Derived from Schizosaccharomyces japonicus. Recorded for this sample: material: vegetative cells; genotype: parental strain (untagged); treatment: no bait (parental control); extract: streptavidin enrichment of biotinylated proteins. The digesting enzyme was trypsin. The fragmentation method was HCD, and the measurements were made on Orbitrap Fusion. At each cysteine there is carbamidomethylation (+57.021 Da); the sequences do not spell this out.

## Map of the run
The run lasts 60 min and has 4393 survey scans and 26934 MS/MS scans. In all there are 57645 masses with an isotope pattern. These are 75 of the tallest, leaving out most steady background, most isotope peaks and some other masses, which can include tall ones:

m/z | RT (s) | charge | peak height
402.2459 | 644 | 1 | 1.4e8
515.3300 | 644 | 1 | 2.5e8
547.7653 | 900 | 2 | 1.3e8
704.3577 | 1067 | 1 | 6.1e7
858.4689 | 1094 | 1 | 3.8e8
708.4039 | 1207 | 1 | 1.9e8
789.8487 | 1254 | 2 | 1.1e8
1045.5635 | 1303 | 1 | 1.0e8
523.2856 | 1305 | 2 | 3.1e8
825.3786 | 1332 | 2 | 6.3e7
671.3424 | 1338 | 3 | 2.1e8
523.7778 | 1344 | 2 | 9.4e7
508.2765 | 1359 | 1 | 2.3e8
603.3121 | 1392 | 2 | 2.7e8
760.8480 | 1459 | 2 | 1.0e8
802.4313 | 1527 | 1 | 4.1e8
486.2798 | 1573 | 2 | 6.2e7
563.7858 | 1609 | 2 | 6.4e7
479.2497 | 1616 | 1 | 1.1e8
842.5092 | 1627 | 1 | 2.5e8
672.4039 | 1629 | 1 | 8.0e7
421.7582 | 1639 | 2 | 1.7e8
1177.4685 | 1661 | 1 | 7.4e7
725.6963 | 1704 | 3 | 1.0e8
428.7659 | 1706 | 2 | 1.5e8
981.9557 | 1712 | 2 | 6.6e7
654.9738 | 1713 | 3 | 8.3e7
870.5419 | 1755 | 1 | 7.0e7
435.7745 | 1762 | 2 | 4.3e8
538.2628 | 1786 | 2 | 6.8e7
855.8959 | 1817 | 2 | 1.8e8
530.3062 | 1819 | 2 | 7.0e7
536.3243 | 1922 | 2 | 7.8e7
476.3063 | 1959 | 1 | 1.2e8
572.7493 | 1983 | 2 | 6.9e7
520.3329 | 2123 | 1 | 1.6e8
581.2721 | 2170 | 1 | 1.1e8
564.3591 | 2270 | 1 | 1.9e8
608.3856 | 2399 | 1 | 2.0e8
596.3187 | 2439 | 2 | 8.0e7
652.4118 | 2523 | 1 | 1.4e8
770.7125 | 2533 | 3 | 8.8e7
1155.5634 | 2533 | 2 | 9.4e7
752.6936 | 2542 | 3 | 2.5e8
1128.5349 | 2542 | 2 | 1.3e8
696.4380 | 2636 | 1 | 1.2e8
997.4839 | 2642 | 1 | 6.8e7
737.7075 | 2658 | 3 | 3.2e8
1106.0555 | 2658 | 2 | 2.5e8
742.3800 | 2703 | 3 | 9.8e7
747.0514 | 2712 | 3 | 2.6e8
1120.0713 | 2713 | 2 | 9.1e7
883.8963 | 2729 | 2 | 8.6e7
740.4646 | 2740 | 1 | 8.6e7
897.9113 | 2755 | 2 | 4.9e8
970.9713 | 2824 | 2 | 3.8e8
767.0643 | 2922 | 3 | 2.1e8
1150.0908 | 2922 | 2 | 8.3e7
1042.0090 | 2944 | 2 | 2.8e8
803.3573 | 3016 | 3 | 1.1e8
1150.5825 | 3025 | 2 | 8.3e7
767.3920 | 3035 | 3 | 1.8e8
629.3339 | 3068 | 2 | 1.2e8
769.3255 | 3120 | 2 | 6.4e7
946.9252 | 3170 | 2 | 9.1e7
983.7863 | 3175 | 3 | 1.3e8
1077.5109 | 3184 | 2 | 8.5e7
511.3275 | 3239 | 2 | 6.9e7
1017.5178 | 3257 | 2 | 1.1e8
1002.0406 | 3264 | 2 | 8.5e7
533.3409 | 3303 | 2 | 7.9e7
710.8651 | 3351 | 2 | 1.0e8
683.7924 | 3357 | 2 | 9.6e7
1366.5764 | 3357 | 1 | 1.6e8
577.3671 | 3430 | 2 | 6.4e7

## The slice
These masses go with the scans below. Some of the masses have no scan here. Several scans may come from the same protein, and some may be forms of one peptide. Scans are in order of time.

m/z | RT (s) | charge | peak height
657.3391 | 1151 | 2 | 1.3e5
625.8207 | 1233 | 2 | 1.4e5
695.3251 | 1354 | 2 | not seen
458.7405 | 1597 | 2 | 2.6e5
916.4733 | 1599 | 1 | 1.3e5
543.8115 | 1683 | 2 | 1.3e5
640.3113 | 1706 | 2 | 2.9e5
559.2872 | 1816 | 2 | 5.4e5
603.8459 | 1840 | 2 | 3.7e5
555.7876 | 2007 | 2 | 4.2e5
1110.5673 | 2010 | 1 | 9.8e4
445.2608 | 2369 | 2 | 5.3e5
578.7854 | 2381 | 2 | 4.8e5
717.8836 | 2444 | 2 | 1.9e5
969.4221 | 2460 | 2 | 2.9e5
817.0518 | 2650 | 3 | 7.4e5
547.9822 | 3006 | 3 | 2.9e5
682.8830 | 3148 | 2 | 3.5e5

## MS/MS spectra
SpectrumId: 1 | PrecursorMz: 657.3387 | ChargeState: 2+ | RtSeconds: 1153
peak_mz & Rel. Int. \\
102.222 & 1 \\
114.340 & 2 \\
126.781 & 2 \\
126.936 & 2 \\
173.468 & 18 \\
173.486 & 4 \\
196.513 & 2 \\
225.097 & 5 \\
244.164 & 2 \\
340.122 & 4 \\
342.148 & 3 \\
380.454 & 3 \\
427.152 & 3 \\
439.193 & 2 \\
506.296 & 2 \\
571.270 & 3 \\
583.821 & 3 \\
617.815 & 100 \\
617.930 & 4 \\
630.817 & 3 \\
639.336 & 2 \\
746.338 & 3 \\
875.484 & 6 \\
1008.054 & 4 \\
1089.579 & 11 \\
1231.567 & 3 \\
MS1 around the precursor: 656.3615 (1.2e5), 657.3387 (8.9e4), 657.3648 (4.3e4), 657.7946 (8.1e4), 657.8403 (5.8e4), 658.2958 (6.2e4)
Identified fragments: 244.164 (y2) | 875.484 (y9) | 1089.579 (y11) | 225.097 (b2) | 340.122 (b3) | 439.193 (b4)
Sequence: SHDVATLSATSPK
Match confidence: 0.90
Source protein: cysteine--tRNA ligase (SJAG_00420, B6JVK6)

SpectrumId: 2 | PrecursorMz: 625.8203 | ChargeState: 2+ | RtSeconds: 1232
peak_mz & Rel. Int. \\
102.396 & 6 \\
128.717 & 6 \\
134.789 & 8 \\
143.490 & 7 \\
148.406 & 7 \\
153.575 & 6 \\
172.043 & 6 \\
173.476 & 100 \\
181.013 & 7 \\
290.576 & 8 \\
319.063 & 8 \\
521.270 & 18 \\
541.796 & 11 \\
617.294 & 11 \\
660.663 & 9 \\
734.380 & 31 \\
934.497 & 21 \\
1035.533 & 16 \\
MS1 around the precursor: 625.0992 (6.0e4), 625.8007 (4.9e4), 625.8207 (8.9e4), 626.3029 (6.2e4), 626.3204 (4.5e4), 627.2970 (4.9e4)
Identified fragments: 521.270 (y5) | 734.380 (y7) | 934.497 (y9) | 1035.533 (y10)
Sequence: TNTSINVSTASR
Match confidence: 0.90
Source protein: Vigilin (vgl1, B6K4Y1)

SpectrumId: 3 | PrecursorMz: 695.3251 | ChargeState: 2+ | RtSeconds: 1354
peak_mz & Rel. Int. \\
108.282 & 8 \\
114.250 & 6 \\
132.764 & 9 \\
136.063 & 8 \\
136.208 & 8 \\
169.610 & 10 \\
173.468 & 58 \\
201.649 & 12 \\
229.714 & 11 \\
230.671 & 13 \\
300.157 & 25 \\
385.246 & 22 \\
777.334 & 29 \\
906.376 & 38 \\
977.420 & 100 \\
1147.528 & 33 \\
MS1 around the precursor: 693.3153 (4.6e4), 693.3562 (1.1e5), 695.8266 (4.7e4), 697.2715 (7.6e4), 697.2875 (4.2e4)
Identified fragments: 777.334 (y6) | 906.376 (y7) | 977.420 (y8) | 1147.528 (y10) | 300.157 (b3)
Sequence: IEGIAENCEQAR
Match confidence: 0.90
Source protein: Vigilin (vgl1, B6K4Y1)

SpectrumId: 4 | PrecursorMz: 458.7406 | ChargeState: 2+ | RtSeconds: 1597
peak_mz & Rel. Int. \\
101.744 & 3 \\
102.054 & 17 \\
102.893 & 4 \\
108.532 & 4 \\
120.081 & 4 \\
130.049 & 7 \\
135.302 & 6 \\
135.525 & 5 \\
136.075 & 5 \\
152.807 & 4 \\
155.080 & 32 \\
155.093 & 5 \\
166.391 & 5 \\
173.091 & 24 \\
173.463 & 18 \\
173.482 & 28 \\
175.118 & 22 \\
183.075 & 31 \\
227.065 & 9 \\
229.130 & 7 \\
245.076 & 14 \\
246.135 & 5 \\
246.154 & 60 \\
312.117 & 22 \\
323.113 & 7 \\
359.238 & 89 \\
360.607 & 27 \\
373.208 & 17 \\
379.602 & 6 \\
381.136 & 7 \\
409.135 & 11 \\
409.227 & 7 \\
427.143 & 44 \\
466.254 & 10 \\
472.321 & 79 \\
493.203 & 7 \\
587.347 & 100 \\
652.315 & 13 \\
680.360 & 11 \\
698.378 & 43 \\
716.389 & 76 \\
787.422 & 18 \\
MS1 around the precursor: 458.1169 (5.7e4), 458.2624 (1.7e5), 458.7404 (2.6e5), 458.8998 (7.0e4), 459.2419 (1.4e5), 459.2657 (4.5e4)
Identified fragments: 175.118 (y1) | 246.154 (y2) | 359.238 (y3) | 472.321 (y4) | 587.347 (y5) | 716.389 (y6) | 787.422 (y7) | 229.130 (y2-NH3) | 698.378 (y6-H2O) | 183.075 (b2-H2O) | 312.117 (b3-H2O) | 427.143 (b4-H2O) | 102.054 (a1) | 173.091 (a2) | 227.065 (int ED-H2O) | 245.076 (int ED)
Sequence: EAEDLLAR
Match confidence: 0.99
Source protein: Methylthioribose-1-phosphate isomerase (mri1, B6K4Q2)

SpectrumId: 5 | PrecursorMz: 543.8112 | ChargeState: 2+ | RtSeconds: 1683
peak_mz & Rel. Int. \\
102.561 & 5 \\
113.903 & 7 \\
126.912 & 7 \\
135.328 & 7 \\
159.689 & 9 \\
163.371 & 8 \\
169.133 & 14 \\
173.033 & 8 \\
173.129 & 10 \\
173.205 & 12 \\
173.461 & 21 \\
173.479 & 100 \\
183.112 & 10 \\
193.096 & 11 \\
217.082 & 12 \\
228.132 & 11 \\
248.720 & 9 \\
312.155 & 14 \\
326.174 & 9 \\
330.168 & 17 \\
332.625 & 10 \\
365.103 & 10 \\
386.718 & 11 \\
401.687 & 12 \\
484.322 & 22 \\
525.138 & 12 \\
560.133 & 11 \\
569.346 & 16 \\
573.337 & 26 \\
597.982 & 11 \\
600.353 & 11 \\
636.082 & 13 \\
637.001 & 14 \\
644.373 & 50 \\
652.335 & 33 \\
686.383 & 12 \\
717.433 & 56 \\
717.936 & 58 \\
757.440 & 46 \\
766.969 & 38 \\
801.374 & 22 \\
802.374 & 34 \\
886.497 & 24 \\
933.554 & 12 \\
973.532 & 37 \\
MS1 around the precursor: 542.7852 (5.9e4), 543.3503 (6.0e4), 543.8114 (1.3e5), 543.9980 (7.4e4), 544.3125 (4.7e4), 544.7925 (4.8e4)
Identified fragments: 573.337 (y5) | 644.373 (y6) | 886.497 (y8) | 973.532 (y9) | 330.168 (b3) | 183.112 (b2-H2O) | 312.155 (b3-H2O) | 173.129 (a2)
Sequence: LSELAANIQK
Match confidence: 0.90
Source protein: Vigilin (vgl1, B6K4Y1)

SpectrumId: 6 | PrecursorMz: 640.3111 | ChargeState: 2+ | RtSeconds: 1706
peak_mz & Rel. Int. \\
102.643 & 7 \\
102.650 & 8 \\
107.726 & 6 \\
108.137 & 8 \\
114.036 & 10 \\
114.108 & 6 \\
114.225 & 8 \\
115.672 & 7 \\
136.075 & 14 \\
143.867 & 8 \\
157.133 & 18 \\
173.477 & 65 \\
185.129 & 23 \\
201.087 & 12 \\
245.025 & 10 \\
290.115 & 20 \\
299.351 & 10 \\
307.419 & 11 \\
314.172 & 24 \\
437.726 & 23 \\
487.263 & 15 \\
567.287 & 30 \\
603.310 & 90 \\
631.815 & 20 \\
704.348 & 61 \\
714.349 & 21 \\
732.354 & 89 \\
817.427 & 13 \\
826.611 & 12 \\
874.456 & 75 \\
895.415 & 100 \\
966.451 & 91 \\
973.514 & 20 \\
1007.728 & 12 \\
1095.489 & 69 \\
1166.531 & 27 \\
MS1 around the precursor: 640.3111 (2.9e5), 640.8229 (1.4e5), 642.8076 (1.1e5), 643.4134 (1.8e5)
Identified fragments: 603.310 (y5) | 732.354 (y6) | 895.415 (y7) | 966.451 (y8) | 1095.489 (y9) | 1166.531 (y10) | 185.129 (b2) | 314.172 (b3) | 714.349 (y6-H2O) | 157.133 (a2) | 201.087 (int AE) | 136.075 (immonium Y)
Sequence: LAEAYEGEEIR
Match confidence: 0.99
Source protein: Methylthioribose-1-phosphate isomerase (mri1, B6K4Q2)
Probable second peptide in the scan: GSYVGIHSTGFR/2 at m/z 640.82, with 567.287 (y5) | 704.348 (y6) | 817.427 (y7) | 874.456 (y8)

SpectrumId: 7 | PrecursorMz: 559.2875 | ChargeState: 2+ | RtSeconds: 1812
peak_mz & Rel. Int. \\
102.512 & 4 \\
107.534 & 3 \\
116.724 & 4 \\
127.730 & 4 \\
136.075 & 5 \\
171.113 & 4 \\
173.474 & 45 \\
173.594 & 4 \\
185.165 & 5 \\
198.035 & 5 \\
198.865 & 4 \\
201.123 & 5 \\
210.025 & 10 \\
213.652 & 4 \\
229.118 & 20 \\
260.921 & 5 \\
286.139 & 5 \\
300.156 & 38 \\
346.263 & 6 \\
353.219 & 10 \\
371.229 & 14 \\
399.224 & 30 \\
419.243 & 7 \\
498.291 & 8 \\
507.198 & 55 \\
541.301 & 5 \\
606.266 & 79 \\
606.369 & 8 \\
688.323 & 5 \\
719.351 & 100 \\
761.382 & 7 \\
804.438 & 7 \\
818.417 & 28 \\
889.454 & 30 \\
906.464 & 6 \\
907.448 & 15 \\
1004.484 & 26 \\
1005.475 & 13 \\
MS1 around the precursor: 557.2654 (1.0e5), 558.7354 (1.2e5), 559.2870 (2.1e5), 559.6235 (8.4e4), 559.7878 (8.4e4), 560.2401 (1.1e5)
Identified fragments: 507.198 (y4) | 606.266 (y5) | 719.351 (y6) | 818.417 (y7) | 889.454 (y8) | 1004.484 (y9) | 229.118 (b2) | 300.156 (b3) | 399.224 (b4) | 201.123 (a2) | 371.229 (a4) | 171.113 (int AV) | 286.139 (int DAV)
Sequence: IDAVIVGCDR
Match confidence: 0.99
Source protein: Methylthioribose-1-phosphate isomerase (mri1, B6K4Q2)

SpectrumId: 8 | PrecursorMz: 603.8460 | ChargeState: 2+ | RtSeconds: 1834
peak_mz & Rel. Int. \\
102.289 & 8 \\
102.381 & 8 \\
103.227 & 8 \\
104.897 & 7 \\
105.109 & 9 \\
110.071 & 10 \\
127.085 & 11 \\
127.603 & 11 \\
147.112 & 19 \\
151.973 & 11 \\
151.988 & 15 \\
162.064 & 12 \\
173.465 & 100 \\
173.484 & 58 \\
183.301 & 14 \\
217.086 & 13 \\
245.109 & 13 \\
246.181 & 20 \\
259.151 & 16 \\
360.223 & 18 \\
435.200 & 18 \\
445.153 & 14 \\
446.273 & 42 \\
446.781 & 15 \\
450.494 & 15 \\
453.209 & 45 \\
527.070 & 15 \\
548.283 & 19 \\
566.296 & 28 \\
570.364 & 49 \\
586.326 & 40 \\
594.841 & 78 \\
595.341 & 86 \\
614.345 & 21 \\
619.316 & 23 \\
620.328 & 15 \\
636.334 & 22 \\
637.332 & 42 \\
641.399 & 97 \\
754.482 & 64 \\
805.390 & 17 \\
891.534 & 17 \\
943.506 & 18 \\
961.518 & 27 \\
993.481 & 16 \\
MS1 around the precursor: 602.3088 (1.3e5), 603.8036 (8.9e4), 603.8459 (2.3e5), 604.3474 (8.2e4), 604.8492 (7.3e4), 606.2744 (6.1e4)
Identified fragments: 147.112 (y1) | 246.181 (y2) | 360.223 (y3) | 570.364 (y5) | 641.399 (y6) | 754.482 (y7) | 891.534 (y8) | 446.273 (y8++) | 217.086 (b2) | 453.209 (b4) | 566.296 (b5) | 637.332 (b6) | 961.518 (b9) | 435.200 (b4-H2O) | 548.283 (b5-H2O) | 619.316 (b6-H2O) | 943.506 (b9-H2O) | 594.841 (precursor-H2O++) | 595.341 (precursor-NH3++) | 110.071 (immonium H)
Sequence: ESVHIAPINVK
Match confidence: 0.99
Source protein: Methylthioribose-1-phosphate isomerase (mri1, B6K4Q2)

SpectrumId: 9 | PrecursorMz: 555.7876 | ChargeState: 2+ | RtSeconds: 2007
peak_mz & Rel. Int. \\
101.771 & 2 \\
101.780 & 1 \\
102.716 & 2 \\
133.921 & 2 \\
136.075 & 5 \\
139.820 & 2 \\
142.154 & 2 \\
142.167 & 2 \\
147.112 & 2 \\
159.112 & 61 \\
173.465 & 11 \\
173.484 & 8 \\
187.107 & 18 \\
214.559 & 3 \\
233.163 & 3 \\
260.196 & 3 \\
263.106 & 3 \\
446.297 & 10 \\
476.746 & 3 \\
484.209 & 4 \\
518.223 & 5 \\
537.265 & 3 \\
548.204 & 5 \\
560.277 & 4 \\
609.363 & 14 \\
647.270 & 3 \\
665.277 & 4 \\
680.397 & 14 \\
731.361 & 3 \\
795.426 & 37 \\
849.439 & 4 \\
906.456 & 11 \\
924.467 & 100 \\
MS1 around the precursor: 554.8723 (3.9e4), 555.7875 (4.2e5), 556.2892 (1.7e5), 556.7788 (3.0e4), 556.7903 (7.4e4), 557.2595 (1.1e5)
Identified fragments: 147.112 (y1) | 260.196 (y2) | 446.297 (y4) | 609.363 (y5) | 680.397 (y6) | 795.426 (y7) | 924.467 (y8) | 187.107 (b2) | 665.277 (b6) | 906.456 (y8-H2O) | 484.209 (b5-H2O) | 647.270 (b6-H2O) | 159.112 (a2) | 136.075 (immonium Y)
Sequence: SVEDAYSVIK
Match confidence: 0.99
Source protein: Methylthioribose-1-phosphate isomerase (mri1, B6K4Q2)

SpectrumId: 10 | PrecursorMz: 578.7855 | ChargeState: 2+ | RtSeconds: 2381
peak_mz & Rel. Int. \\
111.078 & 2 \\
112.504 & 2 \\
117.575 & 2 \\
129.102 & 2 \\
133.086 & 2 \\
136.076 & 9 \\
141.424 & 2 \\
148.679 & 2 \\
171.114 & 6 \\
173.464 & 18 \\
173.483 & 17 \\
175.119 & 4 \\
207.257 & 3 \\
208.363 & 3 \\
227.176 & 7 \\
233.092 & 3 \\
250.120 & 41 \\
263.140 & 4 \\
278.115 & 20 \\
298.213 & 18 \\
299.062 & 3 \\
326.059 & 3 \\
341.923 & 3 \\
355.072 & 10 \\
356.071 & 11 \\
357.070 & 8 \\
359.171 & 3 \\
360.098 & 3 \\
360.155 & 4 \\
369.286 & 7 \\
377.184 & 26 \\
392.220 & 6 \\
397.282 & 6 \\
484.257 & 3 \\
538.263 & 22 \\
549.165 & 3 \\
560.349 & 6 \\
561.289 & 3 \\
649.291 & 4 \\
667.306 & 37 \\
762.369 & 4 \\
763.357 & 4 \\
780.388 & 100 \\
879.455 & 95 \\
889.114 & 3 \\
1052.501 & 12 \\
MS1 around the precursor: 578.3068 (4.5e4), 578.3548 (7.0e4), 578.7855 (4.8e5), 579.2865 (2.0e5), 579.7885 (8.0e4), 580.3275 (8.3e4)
Identified fragments: 175.119 (y1) | 538.263 (y4) | 667.306 (y5) | 780.388 (y6) | 879.455 (y7) | 278.115 (b2) | 377.184 (b3) | 649.291 (y5-H2O) | 762.369 (y6-H2O) | 763.357 (y6-NH3) | 359.171 (b3-H2O) | 360.155 (b3-NH3) | 250.120 (a2) | 263.140 (int YV) | 136.076 (immonium Y)
Sequence: NYVIESFER
Match confidence: 0.99
Source protein: Methylthioribose-1-phosphate isomerase (mri1, B6K4Q2)

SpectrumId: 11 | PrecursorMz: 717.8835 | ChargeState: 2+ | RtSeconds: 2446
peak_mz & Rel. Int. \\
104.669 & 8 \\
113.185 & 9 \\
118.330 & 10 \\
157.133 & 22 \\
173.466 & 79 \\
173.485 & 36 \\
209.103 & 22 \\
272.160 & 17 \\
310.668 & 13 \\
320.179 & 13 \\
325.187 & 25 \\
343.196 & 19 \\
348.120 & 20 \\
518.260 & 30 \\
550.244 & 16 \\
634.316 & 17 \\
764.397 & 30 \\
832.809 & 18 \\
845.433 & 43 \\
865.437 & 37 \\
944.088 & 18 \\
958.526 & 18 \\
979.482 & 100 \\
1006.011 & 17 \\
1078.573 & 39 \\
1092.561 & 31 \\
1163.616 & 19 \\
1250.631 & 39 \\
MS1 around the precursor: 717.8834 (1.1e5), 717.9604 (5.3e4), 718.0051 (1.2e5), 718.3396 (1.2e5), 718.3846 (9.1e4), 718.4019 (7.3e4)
Identified fragments: 518.260 (y4) | 764.397 (y6) | 865.437 (y7) | 979.482 (y8) | 1092.561 (y9) | 1163.616 (y10) | 1250.631 (y11) | 272.160 (b3) | 343.196 (b4) | 325.187 (b4-H2O) | 157.133 (a2)
Sequence: AISAINTFVDQQK
Match confidence: 0.99
Source protein: Vigilin (vgl1, B6K4Y1)

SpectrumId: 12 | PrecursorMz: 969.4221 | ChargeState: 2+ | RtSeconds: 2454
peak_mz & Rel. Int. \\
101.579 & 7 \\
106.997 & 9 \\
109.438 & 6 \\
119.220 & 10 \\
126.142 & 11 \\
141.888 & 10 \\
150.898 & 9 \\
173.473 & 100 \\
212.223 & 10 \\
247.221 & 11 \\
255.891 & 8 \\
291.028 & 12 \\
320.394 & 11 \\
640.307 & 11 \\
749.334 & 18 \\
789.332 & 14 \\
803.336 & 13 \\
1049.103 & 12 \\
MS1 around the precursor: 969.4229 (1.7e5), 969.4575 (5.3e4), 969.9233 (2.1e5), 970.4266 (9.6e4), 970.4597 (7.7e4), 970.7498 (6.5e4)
Identified fragments: no assignments
Sequence: no reliable match

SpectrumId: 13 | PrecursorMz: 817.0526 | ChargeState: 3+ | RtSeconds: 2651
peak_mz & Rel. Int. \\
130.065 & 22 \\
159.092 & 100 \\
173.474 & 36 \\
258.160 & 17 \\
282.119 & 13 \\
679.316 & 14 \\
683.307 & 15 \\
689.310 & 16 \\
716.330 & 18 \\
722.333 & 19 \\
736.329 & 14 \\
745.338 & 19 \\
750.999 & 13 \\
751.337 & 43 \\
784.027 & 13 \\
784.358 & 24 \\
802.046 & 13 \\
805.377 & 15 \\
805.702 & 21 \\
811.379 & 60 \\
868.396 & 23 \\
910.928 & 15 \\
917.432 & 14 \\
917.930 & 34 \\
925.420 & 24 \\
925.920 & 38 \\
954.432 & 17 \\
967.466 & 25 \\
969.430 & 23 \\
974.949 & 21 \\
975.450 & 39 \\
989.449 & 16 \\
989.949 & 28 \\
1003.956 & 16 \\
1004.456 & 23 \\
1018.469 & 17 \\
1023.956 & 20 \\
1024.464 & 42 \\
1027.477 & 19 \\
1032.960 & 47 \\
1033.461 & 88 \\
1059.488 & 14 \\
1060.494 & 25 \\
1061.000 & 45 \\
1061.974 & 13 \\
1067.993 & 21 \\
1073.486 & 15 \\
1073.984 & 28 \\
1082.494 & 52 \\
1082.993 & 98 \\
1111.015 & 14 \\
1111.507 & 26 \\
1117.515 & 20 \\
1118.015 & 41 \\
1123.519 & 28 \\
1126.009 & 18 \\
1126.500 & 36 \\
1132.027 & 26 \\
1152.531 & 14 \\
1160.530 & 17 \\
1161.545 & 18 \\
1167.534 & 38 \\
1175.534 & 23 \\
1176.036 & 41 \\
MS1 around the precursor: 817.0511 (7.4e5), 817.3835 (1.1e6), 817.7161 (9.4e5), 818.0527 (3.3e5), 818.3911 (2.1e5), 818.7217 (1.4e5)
Identified fragments: no assignments
Sequence: no reliable match

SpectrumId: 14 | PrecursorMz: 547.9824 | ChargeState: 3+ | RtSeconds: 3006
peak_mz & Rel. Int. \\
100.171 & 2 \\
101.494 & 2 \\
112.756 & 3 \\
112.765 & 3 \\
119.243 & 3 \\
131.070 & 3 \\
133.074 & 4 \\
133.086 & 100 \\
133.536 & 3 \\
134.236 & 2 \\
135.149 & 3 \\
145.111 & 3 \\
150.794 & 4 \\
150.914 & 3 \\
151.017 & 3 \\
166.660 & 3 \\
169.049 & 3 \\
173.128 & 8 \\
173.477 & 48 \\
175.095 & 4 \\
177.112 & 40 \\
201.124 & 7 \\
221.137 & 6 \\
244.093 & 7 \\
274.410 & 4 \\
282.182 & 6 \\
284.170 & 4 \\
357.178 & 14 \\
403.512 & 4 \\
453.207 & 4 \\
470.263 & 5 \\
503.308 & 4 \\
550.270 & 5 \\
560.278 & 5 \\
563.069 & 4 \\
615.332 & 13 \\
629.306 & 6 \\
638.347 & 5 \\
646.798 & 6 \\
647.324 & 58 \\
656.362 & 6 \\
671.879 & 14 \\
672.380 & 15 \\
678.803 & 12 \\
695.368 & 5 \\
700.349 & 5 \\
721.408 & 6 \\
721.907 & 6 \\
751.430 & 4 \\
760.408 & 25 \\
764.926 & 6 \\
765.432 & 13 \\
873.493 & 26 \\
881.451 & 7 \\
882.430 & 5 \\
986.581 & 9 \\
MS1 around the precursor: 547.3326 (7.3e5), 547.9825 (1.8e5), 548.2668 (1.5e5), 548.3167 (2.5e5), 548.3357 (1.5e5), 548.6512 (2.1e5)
Identified fragments: 284.170 (y2) | 550.270 (y4) | 647.324 (y5) | 760.408 (y6) | 873.493 (y7) | 986.581 (y8) | 615.332 (y10++) | 671.879 (y11++) | 721.408 (y12++) | 764.926 (y13++) | 201.124 (b2) | 656.362 (b6) | 629.306 (y5-H2O) | 282.182 (b3-H2O) | 638.347 (b6-H2O) | 751.430 (b7-H2O) | 173.128 (a2) | 357.178 (int LDQ) | 470.263 (int LDQL) | 672.380 (y11++ isotope) | 721.907 (y12++ isotope)
Sequence: LSVLDQLLLPHEHK
Match confidence: 0.99
Source protein: Methylthioribose-1-phosphate isomerase (mri1, B6K4Q2)

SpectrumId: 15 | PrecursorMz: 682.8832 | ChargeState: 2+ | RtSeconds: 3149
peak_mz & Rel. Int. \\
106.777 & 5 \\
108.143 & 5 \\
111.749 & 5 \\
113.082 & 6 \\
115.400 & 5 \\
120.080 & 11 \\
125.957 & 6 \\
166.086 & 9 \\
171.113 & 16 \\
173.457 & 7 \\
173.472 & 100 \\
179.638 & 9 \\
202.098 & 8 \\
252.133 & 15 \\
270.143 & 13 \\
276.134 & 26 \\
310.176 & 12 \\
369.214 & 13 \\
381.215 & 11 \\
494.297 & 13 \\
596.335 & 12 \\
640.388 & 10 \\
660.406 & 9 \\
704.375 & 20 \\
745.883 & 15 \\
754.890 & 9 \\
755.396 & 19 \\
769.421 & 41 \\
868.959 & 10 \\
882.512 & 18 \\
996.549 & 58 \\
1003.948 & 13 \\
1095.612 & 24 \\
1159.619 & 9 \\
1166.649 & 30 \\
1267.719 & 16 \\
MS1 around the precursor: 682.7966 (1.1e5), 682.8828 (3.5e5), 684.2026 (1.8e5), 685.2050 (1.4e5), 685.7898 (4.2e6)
Identified fragments: 310.176 (y2) | 381.215 (y3) | 494.297 (y4) | 769.421 (y6) | 882.512 (y7) | 996.549 (y8) | 1095.612 (y9) | 1166.649 (y10) | 1267.719 (y11) | 270.143 (b3) | 369.214 (b4) | 596.335 (b6) | 252.133 (b3-H2O) | 171.113 (a2) | 276.134 (int FQ) | 120.080 (immonium F)
Sequence: PTAVNLFQIAYK
Match confidence: 0.99
Source protein: Methylthioribose-1-phosphate isomerase (mri1, B6K4Q2)

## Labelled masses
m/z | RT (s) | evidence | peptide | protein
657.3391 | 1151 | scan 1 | SHDVATLSATSPK | cysteine--tRNA ligase (B6JVK6)
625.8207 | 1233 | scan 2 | TNTSINVSTASR | vgl1
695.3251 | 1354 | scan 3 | IEGIAENCEQAR | vgl1
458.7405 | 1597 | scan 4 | EAEDLLAR | mri1
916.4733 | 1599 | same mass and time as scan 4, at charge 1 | EAEDLLAR | mri1
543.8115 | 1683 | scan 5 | LSELAANIQK | vgl1
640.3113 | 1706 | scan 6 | LAEAYEGEEIR | mri1
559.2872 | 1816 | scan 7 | IDAVIVGCDR | mri1
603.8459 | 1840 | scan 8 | ESVHIAPINVK | mri1
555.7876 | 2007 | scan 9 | SVEDAYSVIK | mri1
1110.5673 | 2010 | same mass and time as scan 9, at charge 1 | SVEDAYSVIK | mri1
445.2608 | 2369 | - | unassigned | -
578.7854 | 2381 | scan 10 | NYVIESFER | mri1
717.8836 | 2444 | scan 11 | AISAINTFVDQQK | vgl1
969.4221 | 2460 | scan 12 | unassigned | -
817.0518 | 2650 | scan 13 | unassigned | -
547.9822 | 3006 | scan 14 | LSVLDQLLLPHEHK | mri1
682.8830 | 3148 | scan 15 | PTAVNLFQIAYK | mri1

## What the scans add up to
- Scans 2, 3, 5 and 11: 4 peptides of Vigilin (vgl1, B6K4Y1). These scans cover residues 173-184, 600-609, 1043-1054 and 1149-1161 of its 1232 residues.
- Scans 4, 6, 7, 8, 9, 10, 14 and 15: 8 peptides of Methylthioribose-1-phosphate isomerase (mri1, B6K4Q2). These scans cover residues 13-26, 32-41, 73-81, 87-98, 102-112, 118-125, 226-235 and 311-321 of its 356 residues.